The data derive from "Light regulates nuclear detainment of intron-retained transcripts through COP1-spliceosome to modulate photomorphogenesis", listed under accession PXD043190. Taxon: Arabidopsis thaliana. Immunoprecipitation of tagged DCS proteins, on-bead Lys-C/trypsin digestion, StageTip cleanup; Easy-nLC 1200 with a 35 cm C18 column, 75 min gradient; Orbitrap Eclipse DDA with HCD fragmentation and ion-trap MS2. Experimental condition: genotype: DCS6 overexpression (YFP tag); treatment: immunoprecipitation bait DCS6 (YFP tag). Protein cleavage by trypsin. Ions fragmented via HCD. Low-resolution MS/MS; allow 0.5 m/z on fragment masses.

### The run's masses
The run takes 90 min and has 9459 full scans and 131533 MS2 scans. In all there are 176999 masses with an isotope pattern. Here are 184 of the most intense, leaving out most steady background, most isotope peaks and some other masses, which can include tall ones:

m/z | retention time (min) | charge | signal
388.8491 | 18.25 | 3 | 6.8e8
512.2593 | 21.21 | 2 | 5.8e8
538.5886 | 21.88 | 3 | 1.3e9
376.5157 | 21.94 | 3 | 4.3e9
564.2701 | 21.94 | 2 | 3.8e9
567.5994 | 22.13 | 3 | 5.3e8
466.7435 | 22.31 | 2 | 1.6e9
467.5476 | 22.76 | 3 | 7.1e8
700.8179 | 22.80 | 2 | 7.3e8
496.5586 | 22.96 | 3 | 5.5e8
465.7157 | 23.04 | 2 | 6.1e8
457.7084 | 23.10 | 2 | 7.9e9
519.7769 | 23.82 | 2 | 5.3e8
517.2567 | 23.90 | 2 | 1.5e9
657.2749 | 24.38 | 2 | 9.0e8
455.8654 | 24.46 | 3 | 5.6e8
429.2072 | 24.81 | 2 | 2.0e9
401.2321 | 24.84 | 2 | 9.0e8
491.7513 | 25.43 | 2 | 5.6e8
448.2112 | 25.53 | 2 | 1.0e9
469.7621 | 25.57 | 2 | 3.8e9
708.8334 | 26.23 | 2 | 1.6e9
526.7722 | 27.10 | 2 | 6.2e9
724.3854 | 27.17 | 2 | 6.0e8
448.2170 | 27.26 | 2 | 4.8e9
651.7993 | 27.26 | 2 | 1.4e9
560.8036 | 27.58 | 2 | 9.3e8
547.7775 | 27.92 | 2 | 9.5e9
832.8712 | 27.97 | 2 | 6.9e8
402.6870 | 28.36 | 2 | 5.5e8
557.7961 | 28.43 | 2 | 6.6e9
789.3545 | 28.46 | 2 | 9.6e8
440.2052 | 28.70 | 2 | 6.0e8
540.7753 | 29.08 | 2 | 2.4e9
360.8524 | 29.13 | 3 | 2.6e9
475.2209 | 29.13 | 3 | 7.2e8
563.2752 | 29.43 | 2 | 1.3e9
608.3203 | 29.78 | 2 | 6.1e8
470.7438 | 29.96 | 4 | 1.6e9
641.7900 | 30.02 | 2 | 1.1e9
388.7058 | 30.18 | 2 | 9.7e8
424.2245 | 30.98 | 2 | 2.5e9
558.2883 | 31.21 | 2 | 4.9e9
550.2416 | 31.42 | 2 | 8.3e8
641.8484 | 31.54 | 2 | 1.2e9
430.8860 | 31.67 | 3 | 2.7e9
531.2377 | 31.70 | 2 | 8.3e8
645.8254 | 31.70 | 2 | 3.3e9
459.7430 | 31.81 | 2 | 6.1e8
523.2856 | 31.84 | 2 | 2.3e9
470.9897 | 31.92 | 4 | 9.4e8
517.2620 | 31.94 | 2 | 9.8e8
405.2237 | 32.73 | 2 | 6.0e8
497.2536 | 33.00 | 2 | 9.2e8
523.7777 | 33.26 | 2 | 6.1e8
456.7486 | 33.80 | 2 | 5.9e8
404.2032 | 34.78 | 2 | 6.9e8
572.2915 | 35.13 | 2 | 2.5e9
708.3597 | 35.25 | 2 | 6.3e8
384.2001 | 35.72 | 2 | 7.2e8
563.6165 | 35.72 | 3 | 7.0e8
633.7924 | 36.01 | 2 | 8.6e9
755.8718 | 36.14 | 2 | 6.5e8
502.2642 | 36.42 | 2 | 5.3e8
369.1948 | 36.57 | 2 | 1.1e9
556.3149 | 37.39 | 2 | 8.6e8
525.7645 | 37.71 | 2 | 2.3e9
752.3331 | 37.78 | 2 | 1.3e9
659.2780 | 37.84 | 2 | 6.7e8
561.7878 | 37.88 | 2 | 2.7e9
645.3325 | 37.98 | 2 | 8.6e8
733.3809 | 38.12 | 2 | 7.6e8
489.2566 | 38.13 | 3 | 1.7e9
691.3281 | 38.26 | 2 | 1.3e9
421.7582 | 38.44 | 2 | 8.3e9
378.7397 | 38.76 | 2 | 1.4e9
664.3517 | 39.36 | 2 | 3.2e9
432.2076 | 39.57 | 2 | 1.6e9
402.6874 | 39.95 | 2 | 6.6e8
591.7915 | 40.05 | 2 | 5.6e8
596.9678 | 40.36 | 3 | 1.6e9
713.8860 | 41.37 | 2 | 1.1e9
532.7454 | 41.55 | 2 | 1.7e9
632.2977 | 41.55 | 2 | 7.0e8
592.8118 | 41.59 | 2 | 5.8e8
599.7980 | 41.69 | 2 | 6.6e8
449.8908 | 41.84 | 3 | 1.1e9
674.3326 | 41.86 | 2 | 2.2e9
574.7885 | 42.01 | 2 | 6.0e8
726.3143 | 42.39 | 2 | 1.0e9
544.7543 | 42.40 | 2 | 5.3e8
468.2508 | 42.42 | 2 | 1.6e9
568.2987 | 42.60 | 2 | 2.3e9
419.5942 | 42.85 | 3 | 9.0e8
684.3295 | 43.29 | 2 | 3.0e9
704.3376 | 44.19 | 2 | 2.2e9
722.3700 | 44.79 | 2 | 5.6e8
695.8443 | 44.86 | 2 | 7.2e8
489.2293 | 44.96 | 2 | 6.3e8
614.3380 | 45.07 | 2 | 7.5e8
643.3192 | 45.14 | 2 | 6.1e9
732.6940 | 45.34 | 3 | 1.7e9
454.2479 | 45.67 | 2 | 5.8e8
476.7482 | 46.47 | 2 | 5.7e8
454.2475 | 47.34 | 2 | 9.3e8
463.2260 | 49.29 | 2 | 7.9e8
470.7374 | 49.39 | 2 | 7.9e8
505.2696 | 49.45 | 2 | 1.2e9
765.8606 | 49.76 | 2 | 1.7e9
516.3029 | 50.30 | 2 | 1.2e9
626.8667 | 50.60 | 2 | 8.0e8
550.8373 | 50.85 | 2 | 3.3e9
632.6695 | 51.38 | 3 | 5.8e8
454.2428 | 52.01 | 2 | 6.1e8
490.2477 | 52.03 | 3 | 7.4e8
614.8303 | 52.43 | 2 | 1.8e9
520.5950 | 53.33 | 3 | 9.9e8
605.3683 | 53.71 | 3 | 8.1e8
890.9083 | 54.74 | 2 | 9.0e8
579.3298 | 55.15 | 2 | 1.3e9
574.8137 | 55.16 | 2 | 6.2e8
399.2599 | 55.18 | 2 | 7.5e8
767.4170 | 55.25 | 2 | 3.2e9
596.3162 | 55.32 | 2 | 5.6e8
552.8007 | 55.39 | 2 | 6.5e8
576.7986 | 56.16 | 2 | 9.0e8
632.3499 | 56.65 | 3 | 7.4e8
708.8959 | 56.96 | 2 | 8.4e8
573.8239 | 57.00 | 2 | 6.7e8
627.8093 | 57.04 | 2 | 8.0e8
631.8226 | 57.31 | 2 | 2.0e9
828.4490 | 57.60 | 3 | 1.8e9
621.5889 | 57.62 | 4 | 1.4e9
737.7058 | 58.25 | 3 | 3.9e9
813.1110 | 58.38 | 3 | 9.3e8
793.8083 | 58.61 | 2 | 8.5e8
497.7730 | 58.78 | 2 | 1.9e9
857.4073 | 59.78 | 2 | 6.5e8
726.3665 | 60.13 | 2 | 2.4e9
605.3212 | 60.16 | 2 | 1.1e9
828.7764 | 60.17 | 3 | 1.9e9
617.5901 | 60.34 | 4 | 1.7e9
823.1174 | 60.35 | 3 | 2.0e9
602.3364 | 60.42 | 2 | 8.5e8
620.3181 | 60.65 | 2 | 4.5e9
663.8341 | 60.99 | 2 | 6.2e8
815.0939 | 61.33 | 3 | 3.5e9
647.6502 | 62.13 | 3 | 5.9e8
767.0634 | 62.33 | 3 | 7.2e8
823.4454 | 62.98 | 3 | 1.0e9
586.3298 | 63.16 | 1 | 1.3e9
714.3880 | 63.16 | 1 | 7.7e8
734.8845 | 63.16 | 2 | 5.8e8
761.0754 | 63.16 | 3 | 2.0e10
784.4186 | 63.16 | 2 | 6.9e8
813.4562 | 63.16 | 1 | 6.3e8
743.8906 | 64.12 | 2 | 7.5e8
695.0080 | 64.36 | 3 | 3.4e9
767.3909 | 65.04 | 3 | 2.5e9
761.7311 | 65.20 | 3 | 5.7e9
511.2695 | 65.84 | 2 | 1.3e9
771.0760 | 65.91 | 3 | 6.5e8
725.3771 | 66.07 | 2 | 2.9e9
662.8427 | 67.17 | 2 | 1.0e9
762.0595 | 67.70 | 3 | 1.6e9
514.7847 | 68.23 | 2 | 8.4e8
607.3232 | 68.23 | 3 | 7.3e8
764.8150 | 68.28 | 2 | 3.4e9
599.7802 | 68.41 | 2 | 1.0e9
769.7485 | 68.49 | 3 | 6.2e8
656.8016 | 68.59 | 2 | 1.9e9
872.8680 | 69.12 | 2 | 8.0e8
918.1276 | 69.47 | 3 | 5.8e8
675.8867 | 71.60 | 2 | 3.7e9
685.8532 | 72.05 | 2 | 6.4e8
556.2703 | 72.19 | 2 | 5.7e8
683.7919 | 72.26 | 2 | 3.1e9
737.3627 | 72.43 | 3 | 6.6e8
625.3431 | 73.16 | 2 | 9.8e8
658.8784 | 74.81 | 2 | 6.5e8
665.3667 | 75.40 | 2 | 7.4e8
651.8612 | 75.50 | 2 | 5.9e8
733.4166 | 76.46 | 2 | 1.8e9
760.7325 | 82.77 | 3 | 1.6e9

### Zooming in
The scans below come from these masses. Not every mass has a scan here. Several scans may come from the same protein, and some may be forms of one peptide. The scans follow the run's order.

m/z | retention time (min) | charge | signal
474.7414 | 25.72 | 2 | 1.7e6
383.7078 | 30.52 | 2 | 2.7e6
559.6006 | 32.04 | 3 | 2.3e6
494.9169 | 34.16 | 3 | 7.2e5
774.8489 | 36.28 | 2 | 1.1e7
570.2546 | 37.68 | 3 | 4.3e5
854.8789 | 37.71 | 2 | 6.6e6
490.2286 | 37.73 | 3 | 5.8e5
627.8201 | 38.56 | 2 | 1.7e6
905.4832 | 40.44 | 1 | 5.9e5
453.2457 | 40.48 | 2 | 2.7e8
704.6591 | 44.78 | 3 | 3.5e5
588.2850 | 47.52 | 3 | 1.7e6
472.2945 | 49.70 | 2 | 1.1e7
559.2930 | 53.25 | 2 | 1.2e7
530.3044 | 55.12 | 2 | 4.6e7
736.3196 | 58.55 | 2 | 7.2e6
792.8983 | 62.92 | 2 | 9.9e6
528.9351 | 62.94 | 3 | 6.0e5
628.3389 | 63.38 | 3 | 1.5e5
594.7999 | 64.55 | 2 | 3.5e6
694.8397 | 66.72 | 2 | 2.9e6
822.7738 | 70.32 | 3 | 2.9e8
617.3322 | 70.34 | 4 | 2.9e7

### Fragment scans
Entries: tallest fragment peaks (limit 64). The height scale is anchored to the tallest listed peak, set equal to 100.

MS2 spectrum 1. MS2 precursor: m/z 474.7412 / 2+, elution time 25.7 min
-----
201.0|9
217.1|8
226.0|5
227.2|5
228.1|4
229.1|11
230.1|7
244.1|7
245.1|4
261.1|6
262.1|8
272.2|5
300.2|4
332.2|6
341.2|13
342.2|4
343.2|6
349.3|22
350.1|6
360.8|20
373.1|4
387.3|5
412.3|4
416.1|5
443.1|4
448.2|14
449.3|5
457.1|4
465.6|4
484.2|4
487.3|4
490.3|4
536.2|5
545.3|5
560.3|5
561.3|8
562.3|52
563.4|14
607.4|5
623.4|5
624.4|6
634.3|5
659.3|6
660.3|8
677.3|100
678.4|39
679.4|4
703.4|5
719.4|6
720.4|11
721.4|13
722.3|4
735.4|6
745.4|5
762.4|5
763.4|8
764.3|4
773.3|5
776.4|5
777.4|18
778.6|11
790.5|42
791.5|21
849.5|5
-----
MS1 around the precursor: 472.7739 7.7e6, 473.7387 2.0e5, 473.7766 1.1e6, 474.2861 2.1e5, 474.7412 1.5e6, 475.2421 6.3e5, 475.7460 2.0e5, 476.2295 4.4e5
Candidate: SAIDNVSSR
Probability correct: 0.99
Matched peaks: {"y2": 262.1, "y3": 349.3, "y4": 448.2, "y5": 562.3, "y6": 677.3, "y7": 790.5, "b3": 272.2, "y3-NH3": 332.2, "y5-NH3": 545.3, "y6-NH3": 660.3, "b5-NH3": 484.2, "y3 M+1": 350.1, "y4 M+1": 449.3, "y5 M+1": 563.4, "y6 M+1": 678.4, "y7 M+1": 791.5}

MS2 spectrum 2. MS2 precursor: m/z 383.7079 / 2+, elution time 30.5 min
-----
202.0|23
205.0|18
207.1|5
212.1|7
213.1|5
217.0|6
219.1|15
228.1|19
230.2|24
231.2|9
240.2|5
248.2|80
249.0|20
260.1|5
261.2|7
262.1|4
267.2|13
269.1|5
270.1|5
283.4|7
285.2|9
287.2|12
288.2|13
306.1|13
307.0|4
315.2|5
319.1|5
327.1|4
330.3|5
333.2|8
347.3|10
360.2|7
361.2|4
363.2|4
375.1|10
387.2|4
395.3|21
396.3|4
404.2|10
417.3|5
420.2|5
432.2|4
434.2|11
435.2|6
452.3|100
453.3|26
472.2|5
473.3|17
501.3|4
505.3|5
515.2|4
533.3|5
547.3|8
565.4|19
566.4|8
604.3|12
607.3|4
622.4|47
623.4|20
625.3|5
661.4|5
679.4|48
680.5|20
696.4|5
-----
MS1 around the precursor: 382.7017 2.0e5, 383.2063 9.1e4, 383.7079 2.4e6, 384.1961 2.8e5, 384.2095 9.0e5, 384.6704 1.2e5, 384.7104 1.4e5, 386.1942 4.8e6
Candidate: SGGIGFTK
Probability correct: 0.99
Matched peaks: {"y2": 248.2, "y3": 395.3, "y4": 452.3, "y5": 565.4, "y6": 622.4, "y7": 679.4, "b3": 202.0, "b4": 315.2, "y2-H2O": 230.2, "y4-H2O": 434.2, "y5-H2O": 547.3, "y6-H2O": 604.3, "y7-H2O": 661.4, "b6-H2O": 501.3, "a4": 287.2, "y3 M+1": 396.3, "y4 M+1": 453.3, "y5 M+1": 566.4, "y6 M+1": 623.4, "y7 M+1": 680.5}

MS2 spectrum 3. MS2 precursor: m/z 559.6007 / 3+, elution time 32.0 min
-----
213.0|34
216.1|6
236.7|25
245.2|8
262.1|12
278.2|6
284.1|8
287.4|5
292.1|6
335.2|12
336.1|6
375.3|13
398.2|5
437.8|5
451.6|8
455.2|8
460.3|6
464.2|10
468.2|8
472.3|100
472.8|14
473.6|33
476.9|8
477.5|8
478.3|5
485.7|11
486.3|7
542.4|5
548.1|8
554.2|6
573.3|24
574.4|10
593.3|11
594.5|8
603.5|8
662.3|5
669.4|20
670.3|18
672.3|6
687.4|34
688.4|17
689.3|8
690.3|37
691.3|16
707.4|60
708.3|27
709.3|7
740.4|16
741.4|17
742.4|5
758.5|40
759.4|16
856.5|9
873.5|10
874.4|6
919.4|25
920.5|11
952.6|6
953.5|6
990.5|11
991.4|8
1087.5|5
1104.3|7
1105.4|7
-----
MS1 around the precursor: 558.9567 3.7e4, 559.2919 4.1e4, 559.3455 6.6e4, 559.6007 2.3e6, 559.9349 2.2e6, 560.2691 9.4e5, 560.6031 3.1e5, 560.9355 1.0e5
Candidate: KYGDENPDANTPLSR
Probability correct: 0.99
Matched peaks: {"y2": 262.1, "y3": 375.3, "y4": 472.3, "y4^2": 236.7, "y5": 573.3, "y6": 687.4, "y7": 758.5, "y8": 873.5, "y9^2": 485.7, "b2": 292.1, "b4": 464.2, "b5": 593.3, "b6": 707.4, "b8": 919.4, "b8^2": 460.3, "b9": 990.5, "b11^2": 603.5, "y2-NH3": 245.2, "y6-H2O": 669.4, "y7-H2O": 740.4, "y7-NH3": 741.4, "y8-NH3": 856.5, "y9-H2O": 952.6, "y9-NH3": 953.5, "y9-H2O^2": 476.9, "b6-NH3": 690.3, "y5 M+1": 574.4, "y6 M+1": 688.4, "b6-NH3 M+1": 691.3, "y7-NH3 M+1": 742.4, "y7 M+1": 759.4, "y8 M+1": 874.4, "b8 M+1": 920.5, "b9 M+1": 991.4}

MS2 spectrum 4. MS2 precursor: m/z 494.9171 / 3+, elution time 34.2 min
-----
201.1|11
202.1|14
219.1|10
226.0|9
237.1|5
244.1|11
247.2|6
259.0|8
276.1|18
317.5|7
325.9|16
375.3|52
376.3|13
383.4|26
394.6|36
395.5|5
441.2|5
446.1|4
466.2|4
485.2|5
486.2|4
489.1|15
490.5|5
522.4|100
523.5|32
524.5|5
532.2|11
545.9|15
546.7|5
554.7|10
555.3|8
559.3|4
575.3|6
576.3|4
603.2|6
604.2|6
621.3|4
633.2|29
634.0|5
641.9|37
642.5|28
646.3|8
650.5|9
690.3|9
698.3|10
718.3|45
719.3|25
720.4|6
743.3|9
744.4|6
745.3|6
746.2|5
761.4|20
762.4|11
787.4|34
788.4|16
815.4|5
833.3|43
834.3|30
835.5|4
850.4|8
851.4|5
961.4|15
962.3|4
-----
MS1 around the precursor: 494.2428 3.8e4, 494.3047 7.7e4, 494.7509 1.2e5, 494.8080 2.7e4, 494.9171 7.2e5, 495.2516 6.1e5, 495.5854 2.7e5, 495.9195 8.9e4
Candidate: SLMRDDDKFVTR
Probability correct: 0.99
Matched peaks: {"y2": 276.1, "y3": 375.3, "y4": 522.4, "y5": 650.5, "y5^2": 325.9, "y6^2": 383.4, "y10^2": 641.9, "y11^2": 698.3, "b2": 201.1, "b5": 603.2, "b6": 718.3, "b7": 833.3, "b8": 961.4, "b9^2": 554.7, "y2-NH3": 259.0, "b7-H2O": 815.4, "b9-H2O^2": 545.9, "a5": 575.3, "y3 M+1": 376.3, "y4 M+1": 523.5, "b6 M+1": 719.3, "b8 M+1": 962.3}

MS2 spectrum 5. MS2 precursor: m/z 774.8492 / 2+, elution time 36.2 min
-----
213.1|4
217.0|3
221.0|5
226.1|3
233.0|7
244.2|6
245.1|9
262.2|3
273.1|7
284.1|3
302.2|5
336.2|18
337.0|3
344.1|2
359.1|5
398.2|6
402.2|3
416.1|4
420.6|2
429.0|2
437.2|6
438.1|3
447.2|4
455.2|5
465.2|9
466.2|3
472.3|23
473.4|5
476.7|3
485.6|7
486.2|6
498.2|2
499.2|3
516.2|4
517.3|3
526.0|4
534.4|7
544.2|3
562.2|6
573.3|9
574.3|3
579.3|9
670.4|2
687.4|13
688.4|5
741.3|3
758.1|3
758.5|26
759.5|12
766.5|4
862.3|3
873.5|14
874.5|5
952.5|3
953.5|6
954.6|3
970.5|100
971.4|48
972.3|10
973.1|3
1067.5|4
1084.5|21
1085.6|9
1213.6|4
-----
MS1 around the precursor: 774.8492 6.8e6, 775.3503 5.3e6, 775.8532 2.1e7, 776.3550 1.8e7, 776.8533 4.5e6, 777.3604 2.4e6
Relative to scan 3, this peptide measures about 128.10 Da lighter. The peaks in common include scan 3's y2, y4, y5, y6, y7 and y8. Moved by the same mass: that scan's b4 to 336.2 (b3 here), b5 to 465.2 (b4 here), b6 to 579.3 (b5 here), b9 to 862.3 (b8 here).
Candidate: YGDENPDANTPLSR
Probability correct: 0.99
Matched peaks: {"y2": 262.2, "y4": 472.3, "y5": 573.3, "y6": 687.4, "y7": 758.5, "y8": 873.5, "y9": 970.5, "y10": 1084.5, "y11": 1213.6, "b3": 336.2, "b4": 465.2, "b5": 579.3, "b8": 862.3, "y2-H2O": 244.2, "y2-NH3": 245.1, "y6-NH3": 670.4, "y9-H2O": 952.5, "y9-NH3": 953.5, "y10-NH3": 1067.5, "b4-H2O": 447.2, "b5-NH3": 562.2, "b4 M+1": 466.2, "y4 M+1": 473.4, "y5 M+1": 574.3, "y6 M+1": 688.4, "y7 M+1": 759.5, "y8 M+1": 874.5, "y9-NH3 M+1": 954.6, "y9 M+1": 971.4, "y10 M+1": 1085.6}

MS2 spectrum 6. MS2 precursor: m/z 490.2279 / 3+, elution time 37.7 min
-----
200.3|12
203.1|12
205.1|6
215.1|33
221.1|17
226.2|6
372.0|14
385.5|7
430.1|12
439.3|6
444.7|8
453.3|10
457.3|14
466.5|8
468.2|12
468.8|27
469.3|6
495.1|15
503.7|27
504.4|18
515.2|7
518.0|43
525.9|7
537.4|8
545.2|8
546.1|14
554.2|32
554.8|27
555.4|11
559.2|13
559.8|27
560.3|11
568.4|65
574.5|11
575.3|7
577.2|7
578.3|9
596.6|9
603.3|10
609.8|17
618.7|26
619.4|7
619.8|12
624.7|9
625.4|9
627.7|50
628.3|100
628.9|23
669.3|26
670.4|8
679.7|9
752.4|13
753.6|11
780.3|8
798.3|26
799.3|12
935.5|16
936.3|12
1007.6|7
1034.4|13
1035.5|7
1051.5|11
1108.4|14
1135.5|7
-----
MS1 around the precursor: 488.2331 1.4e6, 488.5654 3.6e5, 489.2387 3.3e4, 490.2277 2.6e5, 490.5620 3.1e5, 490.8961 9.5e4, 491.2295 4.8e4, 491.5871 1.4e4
Candidate: TLFGDHERYETT
Probability correct: 0.99
Matched peaks: {"y2": 221.1, "y5": 669.3, "y6": 798.3, "y7": 935.5, "y7^2": 468.2, "y8^2": 525.9, "y9^2": 554.2, "y10^2": 628.3, "b2": 215.1, "b10^2": 624.7, "y2-H2O": 203.1, "y6-H2O": 780.3, "y9-H2O^2": 545.2, "y5 M+1": 670.4, "y6 M+1": 799.3, "y7 M+1": 936.3}

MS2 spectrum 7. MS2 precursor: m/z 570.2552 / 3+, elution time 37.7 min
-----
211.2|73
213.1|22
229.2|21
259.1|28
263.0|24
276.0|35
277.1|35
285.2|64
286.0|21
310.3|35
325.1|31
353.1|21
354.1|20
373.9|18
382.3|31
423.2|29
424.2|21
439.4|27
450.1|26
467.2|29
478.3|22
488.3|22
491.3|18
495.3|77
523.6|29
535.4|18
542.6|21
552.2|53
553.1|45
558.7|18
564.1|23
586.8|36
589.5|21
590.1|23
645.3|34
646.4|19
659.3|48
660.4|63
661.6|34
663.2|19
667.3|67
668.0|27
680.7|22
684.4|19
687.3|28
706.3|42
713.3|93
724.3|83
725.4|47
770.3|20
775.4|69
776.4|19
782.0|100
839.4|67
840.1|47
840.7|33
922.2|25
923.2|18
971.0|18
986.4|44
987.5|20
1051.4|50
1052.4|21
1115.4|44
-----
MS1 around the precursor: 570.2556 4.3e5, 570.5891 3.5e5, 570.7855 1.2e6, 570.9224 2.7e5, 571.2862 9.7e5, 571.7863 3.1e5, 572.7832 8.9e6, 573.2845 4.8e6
Candidate: VANPIVEM(+15.99)DGDEM(+15.99)TR
Probability correct: 0.99
Matched peaks: {"y3": 423.2, "y4": 552.2, "y5": 667.3, "y6": 724.3, "y7": 839.4, "y8": 986.4, "y9": 1115.4, "y12^2": 713.3, "y13^2": 770.3, "b3": 285.2, "b4": 382.3, "b5": 495.3, "y2-NH3": 259.1, "b5-NH3": 478.3, "y6 M+1": 725.4, "y8 M+1": 987.5}

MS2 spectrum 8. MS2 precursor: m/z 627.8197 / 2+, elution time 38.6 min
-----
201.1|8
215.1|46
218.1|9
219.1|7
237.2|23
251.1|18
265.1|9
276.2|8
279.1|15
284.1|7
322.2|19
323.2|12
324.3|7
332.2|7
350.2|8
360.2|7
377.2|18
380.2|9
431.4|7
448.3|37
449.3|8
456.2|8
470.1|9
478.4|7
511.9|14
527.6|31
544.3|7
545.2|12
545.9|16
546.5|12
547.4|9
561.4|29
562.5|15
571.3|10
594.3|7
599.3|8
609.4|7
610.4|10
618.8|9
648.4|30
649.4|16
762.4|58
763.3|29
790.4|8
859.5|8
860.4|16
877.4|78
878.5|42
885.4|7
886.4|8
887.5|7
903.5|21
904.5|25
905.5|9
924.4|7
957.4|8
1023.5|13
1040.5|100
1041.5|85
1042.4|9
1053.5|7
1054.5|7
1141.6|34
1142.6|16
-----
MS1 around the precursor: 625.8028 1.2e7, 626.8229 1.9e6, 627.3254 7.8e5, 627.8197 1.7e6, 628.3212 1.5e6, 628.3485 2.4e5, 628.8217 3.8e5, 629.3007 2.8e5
Candidate: LTYDNSLATTR
Probability correct: 0.99
Matched peaks: {"y2": 276.2, "y3": 377.2, "y4": 448.3, "y5": 561.4, "y6": 648.4, "y7": 762.4, "y8": 877.4, "y9": 1040.5, "y10": 1141.6, "y10^2": 571.3, "b2": 215.1, "y5-NH3": 544.3, "y8-H2O": 859.5, "y9-NH3": 1023.5, "y9-H2O^2": 511.9, "b7-NH3": 790.4, "a3": 350.2, "b8-H2O or y8-NH3": 860.4, "precursor-H2O^2": 618.8, "y4 M+1": 449.3, "y6 M+1": 649.4, "y7 M+1": 763.3, "y10 M+1": 1142.6}

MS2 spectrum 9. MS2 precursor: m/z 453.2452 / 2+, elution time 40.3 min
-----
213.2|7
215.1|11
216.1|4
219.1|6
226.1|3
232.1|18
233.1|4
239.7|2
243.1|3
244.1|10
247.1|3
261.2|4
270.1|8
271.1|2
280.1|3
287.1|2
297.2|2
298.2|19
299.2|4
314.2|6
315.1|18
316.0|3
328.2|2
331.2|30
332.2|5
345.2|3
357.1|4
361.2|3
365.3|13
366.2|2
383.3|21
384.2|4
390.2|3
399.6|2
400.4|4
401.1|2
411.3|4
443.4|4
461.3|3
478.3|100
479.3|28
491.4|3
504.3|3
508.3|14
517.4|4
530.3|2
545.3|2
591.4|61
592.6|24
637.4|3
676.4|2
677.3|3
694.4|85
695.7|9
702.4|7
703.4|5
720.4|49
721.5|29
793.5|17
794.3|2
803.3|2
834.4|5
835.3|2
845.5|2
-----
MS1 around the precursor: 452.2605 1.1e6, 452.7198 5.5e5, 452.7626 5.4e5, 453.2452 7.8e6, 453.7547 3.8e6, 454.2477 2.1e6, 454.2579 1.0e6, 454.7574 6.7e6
Candidate: ANELFVGR
Probability correct: 0.99
Matched peaks: {"y2": 232.1, "y3": 331.2, "y4": 478.3, "y5": 591.4, "y6": 720.4, "y7": 834.4, "b3": 315.1, "y2-NH3": 215.1, "y3-NH3": 314.2, "y4-NH3": 461.3, "y6-H2O": 702.4, "b3-H2O": 297.2, "b3-NH3": 298.2, "a3": 287.1, "y4 M+1": 479.3, "y5 M+1": 592.6, "y6 M+1": 721.5, "y7 M+1": 835.3}

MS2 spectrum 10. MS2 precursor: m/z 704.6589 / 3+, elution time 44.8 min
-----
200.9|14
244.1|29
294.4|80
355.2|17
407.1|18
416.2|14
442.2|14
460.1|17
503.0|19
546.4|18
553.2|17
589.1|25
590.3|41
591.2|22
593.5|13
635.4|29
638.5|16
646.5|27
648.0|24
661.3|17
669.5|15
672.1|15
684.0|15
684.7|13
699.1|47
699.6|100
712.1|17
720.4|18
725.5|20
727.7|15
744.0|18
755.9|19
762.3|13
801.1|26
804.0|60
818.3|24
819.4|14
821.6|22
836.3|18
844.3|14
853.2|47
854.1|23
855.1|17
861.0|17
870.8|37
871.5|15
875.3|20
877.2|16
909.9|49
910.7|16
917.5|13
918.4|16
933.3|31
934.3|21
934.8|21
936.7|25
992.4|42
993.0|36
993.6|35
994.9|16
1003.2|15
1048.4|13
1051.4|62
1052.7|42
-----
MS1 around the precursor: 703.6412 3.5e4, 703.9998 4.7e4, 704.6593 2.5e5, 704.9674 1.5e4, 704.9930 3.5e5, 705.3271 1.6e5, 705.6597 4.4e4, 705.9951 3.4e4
Candidate: KDESQDDDKDDSVEVIFK
Probability correct: 0.99
Matched peaks: {"y2": 294.4, "y3": 407.1, "y5": 635.4, "y7": 821.6, "y9": 1051.4, "y10^2": 590.3, "y11^2": 648.0, "y15^2": 870.8, "y16^2": 934.8, "y17^2": 992.4, "b2": 244.1, "b4": 460.1, "b7": 818.3, "b8": 933.3, "b10^2": 589.1, "b11^2": 646.5, "b14^2": 804.0, "b15^2": 853.2, "b16^2": 909.9, "y8-H2O": 918.4, "b3-H2O": 355.2, "b4-H2O": 442.2, "precursor-H2O^3": 699.1, "b7 M+1": 819.4, "b8 M+1": 934.3}

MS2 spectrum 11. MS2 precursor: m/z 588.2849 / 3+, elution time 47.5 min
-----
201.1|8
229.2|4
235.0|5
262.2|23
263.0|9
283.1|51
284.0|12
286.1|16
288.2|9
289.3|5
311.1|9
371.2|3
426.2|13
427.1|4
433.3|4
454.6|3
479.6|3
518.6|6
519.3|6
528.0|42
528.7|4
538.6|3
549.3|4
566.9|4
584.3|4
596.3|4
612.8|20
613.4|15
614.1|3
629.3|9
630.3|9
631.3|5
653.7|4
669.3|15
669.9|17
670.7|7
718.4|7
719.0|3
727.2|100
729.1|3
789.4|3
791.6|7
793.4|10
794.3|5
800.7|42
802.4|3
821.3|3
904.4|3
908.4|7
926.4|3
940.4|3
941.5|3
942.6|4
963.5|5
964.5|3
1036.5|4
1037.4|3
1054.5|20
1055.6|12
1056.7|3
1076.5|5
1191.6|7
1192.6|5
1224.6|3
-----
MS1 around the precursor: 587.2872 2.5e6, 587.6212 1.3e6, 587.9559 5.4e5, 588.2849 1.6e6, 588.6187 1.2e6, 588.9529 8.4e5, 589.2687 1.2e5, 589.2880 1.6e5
Candidate: YFDLGLPHRDATDDK
Probability correct: 0.99
Matched peaks: {"y2": 262.2, "y5": 549.3, "y9": 1054.5, "y9^2": 528.0, "y10^2": 584.3, "y11": 1224.6, "y11^2": 612.8, "y12^2": 669.3, "y13^2": 727.2, "y14^2": 800.7, "b2": 311.1, "b3": 426.2, "b5": 596.3, "a2": 283.1, "b3 M+1": 427.1, "y9 M+1": 1055.6}

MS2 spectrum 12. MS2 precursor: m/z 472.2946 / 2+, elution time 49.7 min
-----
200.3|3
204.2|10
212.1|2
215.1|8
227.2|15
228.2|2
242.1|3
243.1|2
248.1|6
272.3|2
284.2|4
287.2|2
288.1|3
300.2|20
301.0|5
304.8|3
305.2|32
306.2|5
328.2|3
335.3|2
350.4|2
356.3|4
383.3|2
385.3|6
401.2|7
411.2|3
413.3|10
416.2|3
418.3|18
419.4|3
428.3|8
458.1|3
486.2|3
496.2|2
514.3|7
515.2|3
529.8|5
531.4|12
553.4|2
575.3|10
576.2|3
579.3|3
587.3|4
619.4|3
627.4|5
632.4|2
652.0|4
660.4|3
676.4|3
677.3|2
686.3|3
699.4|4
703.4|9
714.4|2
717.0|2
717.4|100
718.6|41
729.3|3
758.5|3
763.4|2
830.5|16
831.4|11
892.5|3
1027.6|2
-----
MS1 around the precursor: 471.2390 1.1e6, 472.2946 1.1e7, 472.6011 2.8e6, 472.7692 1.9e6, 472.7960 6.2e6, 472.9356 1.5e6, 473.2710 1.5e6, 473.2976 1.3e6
Candidate: LIGEIITGK
Probability correct: 0.99
Matched peaks: {"y2": 204.2, "y3": 305.2, "y4": 418.3, "y5": 531.4, "y6": 660.4, "y7": 717.4, "y8": 830.5, "b2": 227.2, "b3": 284.2, "b4": 413.3, "y3-H2O": 287.2, "y4-NH3": 401.2, "y7-H2O": 699.4, "a4": 385.3, "y4 M+1": 419.4, "y7 M+1": 718.6}

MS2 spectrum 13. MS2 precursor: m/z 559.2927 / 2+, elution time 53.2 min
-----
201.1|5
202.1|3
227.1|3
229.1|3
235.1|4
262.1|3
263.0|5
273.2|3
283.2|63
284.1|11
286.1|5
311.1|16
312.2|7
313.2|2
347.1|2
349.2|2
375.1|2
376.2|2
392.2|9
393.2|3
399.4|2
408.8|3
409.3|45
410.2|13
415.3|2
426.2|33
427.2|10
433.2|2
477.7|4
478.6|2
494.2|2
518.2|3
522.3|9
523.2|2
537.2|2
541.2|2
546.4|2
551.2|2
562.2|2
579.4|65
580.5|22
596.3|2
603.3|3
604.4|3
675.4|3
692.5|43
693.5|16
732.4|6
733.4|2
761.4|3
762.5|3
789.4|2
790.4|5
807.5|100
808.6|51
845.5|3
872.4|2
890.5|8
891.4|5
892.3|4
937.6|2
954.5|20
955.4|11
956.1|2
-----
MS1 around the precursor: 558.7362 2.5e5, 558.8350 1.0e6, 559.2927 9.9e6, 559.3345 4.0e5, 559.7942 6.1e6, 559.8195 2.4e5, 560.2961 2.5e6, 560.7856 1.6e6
Against scan 11, this peptide measures about 645.26 Da lighter. Recurring here: scan 11's b2, b3 and b5. Moved by the same mass, divided by the ion's charge: that scan's y9 to 409.3 (y3 here), y11 to 579.4 (y5 here), y14^2 to 477.7 (y8^2 here).
Candidate: YFDLGLPHR
Probability correct: 0.99
Matched peaks: {"y2": 312.2, "y3": 409.3, "y4": 522.3, "y5": 579.4, "y6": 692.5, "y7": 807.5, "y8": 954.5, "y8^2": 477.7, "b2": 311.1, "b3": 426.2, "b5": 596.3, "y3-NH3": 392.2, "y6-NH3": 675.4, "y8-NH3": 937.6, "a2": 283.2, "y3-NH3 M+1": 393.2, "y3 M+1": 410.2, "b3 M+1": 427.2, "y4 M+1": 523.2, "y5 M+1": 580.5, "y6 M+1": 693.5, "y7 M+1": 808.6, "y8 M+1": 955.4}

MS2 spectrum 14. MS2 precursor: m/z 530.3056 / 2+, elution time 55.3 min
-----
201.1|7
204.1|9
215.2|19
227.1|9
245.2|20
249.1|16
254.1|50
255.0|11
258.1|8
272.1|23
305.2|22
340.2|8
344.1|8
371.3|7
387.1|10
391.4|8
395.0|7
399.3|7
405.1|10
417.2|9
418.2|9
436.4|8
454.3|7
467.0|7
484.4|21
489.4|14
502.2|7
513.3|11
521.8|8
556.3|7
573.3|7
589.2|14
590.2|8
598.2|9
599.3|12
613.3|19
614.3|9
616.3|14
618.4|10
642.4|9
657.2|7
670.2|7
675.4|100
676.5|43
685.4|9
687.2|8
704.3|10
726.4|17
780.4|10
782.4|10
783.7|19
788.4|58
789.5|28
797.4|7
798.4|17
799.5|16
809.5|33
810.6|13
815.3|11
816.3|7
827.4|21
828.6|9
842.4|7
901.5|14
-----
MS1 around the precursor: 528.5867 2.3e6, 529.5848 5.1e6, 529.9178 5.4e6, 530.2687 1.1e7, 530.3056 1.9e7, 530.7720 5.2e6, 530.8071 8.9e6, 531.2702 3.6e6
Candidate: ASLLGEALTGK
Probability correct: 0.99
Matched peaks: {"y2": 204.1, "y3": 305.2, "y4": 418.2, "y5": 489.4, "y5^2": 245.2, "y6": 618.4, "y7": 675.4, "y8": 788.4, "y8^2": 395.0, "y9": 901.5, "b3": 272.1, "b7": 642.4, "b3-H2O": 254.1, "y7 M+1": 676.5, "y8 M+1": 789.5}

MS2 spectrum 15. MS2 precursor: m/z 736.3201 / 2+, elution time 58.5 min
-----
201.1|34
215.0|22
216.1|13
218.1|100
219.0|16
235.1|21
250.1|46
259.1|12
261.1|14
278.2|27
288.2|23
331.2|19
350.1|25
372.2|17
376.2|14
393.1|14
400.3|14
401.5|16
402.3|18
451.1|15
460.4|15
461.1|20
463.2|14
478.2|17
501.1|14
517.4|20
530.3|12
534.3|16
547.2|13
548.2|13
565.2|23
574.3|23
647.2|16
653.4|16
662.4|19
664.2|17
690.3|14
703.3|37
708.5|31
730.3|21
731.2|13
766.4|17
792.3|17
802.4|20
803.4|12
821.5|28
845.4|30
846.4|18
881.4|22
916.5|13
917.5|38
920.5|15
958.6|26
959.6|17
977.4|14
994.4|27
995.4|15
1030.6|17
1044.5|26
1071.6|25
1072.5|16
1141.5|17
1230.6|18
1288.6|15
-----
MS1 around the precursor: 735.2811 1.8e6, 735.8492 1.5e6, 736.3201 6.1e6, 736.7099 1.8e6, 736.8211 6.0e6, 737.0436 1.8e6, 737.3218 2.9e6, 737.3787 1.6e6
Candidate: NYDGDVQSDFLAQ
Probability correct: 0.99
Matched peaks: {"y2": 218.1, "y3": 331.2, "y4": 478.2, "b2": 278.2, "b3": 393.1, "b5": 565.2, "b6": 664.2, "b7": 792.3, "b9": 994.4, "b10": 1141.5, "y2-NH3": 201.1, "b2-NH3": 261.1, "b3-NH3": 376.2, "b5-H2O": 547.2, "b5-NH3": 548.2, "b6-NH3": 647.2, "b9-NH3": 977.4, "a2": 250.1, "b9 M+1": 995.4}

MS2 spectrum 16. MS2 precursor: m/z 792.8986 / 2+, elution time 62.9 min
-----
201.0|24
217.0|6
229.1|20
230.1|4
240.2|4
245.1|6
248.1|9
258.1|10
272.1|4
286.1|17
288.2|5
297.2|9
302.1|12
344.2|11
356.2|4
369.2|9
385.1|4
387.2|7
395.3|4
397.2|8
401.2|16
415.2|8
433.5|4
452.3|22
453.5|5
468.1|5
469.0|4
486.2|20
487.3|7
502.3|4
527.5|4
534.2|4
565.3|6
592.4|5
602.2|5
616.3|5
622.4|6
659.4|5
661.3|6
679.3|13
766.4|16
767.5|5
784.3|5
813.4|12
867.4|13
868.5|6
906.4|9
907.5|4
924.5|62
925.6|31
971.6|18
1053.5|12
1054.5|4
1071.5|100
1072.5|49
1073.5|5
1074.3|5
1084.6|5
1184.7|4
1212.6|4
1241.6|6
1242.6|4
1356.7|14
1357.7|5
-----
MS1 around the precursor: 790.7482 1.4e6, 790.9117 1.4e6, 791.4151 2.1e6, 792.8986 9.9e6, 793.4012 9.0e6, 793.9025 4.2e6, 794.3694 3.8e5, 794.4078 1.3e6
Compared with scan 2, the neutral mass is about 818.38 Da heavier. Shared peaks include that scan's y2, y3, y4, y5, y6 and y7.
Candidate: VEDGIFGTSGGIGFTK
Probability correct: 0.99
Matched peaks: {"y2": 248.1, "y3": 395.3, "y4": 452.3, "y5": 565.3, "y6": 622.4, "y7": 679.3, "y8": 766.4, "y9": 867.4, "y10": 924.5, "y11": 1071.5, "y12": 1184.7, "y13": 1241.6, "y14": 1356.7, "b2": 229.1, "b3": 344.2, "b4": 401.2, "b9": 906.4, "y11-H2O": 1053.5, "a2": 201.0, "a5": 486.2, "y4 M+1": 453.5, "y8 M+1": 767.5, "y9 M+1": 868.5, "y10 M+1": 925.6, "y11 M+1": 1072.5, "y13 M+1": 1242.6, "y14 M+1": 1357.7}

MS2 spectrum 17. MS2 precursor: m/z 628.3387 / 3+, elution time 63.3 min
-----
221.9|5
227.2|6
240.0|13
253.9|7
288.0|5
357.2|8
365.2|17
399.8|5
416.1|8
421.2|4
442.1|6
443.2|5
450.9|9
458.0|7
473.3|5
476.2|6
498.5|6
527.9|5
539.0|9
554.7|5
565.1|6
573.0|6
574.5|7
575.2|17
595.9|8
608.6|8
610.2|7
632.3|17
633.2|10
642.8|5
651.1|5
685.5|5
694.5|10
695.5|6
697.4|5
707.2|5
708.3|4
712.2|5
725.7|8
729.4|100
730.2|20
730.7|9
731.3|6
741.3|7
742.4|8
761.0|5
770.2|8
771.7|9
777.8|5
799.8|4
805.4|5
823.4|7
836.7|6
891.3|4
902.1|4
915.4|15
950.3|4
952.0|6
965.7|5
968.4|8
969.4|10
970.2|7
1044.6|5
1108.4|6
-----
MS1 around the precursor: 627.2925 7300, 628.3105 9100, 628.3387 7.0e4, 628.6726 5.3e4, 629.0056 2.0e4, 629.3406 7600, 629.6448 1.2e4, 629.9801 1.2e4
Candidate: LLGTPTEQQWPGVSTLR
Probability correct: 0.99
Matched peaks: {"y4": 476.2, "y5": 575.2, "y6": 632.3, "y7": 729.4, "y7^2": 365.2, "y8": 915.4, "b2": 227.2, "b9": 968.4, "y7 M+1": 730.2}

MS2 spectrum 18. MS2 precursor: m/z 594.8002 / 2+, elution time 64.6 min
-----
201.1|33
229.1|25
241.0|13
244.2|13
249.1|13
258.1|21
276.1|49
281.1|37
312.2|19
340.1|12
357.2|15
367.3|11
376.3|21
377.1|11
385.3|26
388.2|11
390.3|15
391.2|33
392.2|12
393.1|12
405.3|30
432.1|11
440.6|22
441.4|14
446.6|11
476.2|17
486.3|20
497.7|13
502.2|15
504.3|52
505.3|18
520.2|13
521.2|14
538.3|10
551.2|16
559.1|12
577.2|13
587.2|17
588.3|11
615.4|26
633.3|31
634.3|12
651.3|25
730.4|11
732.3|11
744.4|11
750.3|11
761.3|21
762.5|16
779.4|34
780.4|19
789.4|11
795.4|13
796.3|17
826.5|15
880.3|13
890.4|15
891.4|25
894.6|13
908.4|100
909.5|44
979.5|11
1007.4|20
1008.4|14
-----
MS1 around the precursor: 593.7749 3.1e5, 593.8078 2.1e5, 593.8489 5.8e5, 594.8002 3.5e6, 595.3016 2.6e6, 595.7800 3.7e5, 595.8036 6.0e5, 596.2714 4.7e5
Candidate: FKDIFQEVY
Probability correct: 0.99
Matched peaks: {"y2": 281.1, "y4": 538.3, "b2": 276.1, "b3": 391.2, "b4": 504.3, "b5": 651.3, "b6": 779.4, "b7": 908.4, "b8": 1007.4, "y4-H2O": 520.2, "b2-H2O": 258.1, "b4-H2O": 486.3, "b5-H2O": 633.3, "b6-H2O": 761.3, "b7-H2O": 890.4, "b7-NH3": 891.4, "y4-NH3 or y8^2": 521.2, "b4 M+1": 505.3, "b7 M+1": 909.5, "b8 M+1": 1008.4}

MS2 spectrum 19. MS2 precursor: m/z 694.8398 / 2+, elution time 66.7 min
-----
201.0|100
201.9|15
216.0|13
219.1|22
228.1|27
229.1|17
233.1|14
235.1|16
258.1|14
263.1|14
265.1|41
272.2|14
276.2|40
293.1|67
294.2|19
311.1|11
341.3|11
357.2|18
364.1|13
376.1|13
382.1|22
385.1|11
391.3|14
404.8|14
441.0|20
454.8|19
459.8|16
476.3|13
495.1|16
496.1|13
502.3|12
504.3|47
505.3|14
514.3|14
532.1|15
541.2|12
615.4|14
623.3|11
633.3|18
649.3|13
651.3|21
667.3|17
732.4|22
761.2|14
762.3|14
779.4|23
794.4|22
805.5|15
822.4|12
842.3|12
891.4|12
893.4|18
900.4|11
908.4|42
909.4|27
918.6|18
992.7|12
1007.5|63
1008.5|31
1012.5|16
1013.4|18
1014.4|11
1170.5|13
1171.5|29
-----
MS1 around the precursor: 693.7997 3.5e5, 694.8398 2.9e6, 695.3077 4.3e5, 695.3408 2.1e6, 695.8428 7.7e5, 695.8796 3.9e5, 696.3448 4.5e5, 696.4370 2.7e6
Relative to scan 18, the neutral mass is about 200.08 Da heavier. The peaks in common include scan 18's b2, b3, b4, b5, b6, b7 and b8.
Candidate: FKDIFQEVYEA
Probability correct: 0.99
Matched peaks: {"y2": 219.1, "y3": 382.1, "b2": 276.2, "b3": 391.3, "b4": 504.3, "b5": 651.3, "b6": 779.4, "b7": 908.4, "b8": 1007.5, "b9": 1170.5, "y3-H2O": 364.1, "b2-H2O": 258.1, "b5-H2O": 633.3, "b7-NH3": 891.4, "a4": 476.3, "a5": 623.3, "b4 M+1": 505.3, "b7 M+1": 909.4, "b8 M+1": 1008.5}

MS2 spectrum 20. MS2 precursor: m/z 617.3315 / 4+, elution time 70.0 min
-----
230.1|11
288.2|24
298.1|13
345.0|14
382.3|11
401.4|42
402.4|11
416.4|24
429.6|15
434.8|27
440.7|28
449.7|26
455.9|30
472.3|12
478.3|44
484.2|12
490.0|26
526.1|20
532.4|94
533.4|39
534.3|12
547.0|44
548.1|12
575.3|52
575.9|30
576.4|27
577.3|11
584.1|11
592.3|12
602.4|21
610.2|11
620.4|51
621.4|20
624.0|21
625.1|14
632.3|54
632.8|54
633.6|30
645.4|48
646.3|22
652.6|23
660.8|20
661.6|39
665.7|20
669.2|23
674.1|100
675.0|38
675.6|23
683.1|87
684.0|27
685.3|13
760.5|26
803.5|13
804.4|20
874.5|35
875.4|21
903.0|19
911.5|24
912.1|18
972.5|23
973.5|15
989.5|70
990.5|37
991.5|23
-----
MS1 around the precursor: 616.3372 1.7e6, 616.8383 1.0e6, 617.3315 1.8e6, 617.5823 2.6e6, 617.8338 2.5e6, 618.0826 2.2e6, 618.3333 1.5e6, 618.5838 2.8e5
Candidate: ANELFVGRVAM(+15.99)IGFAASLLGEALT
Probability correct: 0.80
Matched peaks: {"y8": 803.5, "y9": 874.5, "b5": 575.3, "b19^2": 989.5, "y5-H2O": 472.3, "b3-NH3": 298.1, "y9 M+1": 875.4}

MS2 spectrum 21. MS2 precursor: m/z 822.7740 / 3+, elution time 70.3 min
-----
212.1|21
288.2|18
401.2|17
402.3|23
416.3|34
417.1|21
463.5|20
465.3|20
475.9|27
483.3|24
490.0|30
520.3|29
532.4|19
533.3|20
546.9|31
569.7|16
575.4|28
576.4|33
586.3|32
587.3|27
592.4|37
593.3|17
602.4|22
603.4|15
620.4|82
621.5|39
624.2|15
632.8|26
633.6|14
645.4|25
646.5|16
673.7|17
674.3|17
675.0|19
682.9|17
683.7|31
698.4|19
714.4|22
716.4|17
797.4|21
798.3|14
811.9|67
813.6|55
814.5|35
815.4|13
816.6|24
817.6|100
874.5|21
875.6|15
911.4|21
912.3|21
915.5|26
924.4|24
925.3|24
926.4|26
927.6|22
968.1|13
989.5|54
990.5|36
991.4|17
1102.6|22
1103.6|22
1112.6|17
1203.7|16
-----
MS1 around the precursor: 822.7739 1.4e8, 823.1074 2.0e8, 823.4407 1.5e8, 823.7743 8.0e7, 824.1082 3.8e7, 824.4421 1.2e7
Candidate: ANELFVGRVAM(+15.99)IGFAASLLGEALT
Probability correct: 0.45
Matched peaks: {"y5": 490.0, "y7": 716.4, "y9": 874.5, "b6": 674.3, "b19^2": 989.5, "y7-H2O": 698.4, "b7-NH3": 714.4}

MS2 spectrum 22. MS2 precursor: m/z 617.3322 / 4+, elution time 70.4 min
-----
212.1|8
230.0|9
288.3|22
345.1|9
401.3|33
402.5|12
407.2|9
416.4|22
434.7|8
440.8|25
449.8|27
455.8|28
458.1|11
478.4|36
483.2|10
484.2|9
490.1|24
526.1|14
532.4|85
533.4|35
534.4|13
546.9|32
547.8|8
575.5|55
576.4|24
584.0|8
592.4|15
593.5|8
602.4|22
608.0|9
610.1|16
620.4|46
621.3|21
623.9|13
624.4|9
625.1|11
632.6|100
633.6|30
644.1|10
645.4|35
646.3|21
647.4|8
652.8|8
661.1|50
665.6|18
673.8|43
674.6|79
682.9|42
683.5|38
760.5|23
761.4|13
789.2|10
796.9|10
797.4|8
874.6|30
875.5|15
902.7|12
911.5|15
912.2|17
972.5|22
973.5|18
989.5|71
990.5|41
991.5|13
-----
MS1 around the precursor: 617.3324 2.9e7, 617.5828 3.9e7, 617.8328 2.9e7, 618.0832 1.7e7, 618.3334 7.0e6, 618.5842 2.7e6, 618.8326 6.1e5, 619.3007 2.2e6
Candidate: ANELFVGRVAM(+15.99)IGFAASLLGEALT
Probability correct: 0.65
Matched peaks: {"y9": 874.6, "b5": 575.5, "b6": 674.6, "b15^2": 797.4, "b19^2": 989.5, "b5 M+1": 576.4, "y9 M+1": 875.5}

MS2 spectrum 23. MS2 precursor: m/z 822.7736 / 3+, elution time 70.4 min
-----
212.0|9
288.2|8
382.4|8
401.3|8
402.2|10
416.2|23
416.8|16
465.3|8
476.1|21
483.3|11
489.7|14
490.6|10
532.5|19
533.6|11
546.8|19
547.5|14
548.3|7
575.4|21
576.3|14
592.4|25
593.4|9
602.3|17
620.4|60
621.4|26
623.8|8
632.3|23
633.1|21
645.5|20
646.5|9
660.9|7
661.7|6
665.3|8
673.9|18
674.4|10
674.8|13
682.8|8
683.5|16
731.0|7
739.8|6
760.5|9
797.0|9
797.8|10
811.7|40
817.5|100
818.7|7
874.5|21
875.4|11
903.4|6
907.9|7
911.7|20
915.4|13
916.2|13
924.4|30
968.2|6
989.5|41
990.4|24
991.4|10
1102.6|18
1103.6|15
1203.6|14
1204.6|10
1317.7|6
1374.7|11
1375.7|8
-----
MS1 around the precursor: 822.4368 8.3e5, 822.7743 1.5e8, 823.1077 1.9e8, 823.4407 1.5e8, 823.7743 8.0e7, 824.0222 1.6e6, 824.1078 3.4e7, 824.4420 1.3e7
Candidate: ANELFVGRVAM(+15.99)IGFAASLLGEALT
Probability correct: 0.60
Matched peaks: {"y9": 874.5, "b5": 575.4, "b6": 674.4, "b12": 1317.7, "b13": 1374.7, "b15^2": 797.0, "b19^2": 989.5, "y9 M+1": 875.4, "b13 M+1": 1375.7}

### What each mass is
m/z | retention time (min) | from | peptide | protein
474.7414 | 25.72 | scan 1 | SAIDNVSSR | hypothetical protein (A0A7G2FF25)
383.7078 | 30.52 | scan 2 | SGGIGFTK | PSBS
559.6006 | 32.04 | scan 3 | KYGDENPDANTPLSR | SH3P1
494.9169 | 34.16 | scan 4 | SLMRDDDKFVTR | ACS
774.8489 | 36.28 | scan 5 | YGDENPDANTPLSR | SH3P1
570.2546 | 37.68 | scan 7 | VANPIVEM(+15.99)DGDEM(+15.99)TR | CICDH
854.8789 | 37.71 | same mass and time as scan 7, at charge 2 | VANPIVEM(+15.99)DGDEM(+15.99)TR | CICDH
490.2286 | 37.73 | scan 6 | TLFGDHERYETT | ACS
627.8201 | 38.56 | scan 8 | LTYDNSLATTR | ACS
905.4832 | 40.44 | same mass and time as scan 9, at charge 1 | ANELFVGR | PSBS
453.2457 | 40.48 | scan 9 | ANELFVGR | PSBS
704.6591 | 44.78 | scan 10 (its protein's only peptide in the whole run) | KDESQDDDKDDSVEVIFK | At5g16730 (rests on one peptide)
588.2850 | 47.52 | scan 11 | YFDLGLPHRDATDDK | CICDH
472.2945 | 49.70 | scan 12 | LIGEIITGK | PSBS
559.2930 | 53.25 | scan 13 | YFDLGLPHR | CICDH
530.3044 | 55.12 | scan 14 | ASLLGEALTGK | PSBS
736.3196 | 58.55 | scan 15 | NYDGDVQSDFLAQ | CICDH (or a close relative)
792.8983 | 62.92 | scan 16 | VEDGIFGTSGGIGFTK | PSBS
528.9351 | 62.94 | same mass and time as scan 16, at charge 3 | VEDGIFGTSGGIGFTK | PSBS
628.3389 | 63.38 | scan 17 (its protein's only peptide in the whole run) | LLGTPTEQQWPGVSTLR | CDKB1-1 (rests on one peptide)
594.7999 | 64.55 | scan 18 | FKDIFQEVY | CICDH (or a close relative)
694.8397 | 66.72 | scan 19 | FKDIFQEVYEA | CICDH (or a close relative)
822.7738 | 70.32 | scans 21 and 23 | ANELFVGRVAM(+15.99)IGFAASLLGEALT (uncertain) | PSBS, if the peptide is right
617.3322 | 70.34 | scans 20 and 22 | ANELFVGRVAM(+15.99)IGFAASLLGEALT (uncertain) | PSBS, if the peptide is right

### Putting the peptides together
- Scans 2, 9, 12, 14 and 16: 5 peptides of Photosystem II 22 kDa protein, chloroplastic (PSBS, Q9XF91). These scans cover residues 72-95, 103-113 and 209-217 of its 265 residues. Scans 20, 21, 22 and 23 may belong here too.
- Scans 3 and 5: 2 peptides of SH3 domain-containing protein 1 (SH3P1, Q9C865). These scans cover residues 91-105 of its 439 residues.
- Scans 4, 6 and 8: 3 peptides of Acetyl-coenzyme A synthetase, chloroplastic/glyoxysomal (ACS, B9DGD6). These scans cover residues 310-320, 459-470 and 572-583 of its 743 residues.
- Scans 7, 11, 13, 15, 18 and 19: 6 peptides of Cytosolic isocitrate dehydrogenase [NADP] (CICDH, Q9SRZ6). These scans cover residues 8-22, 43-57, 223-233 and 271-283 of its 410 residues. 3 of the peptides could also come from a close relative.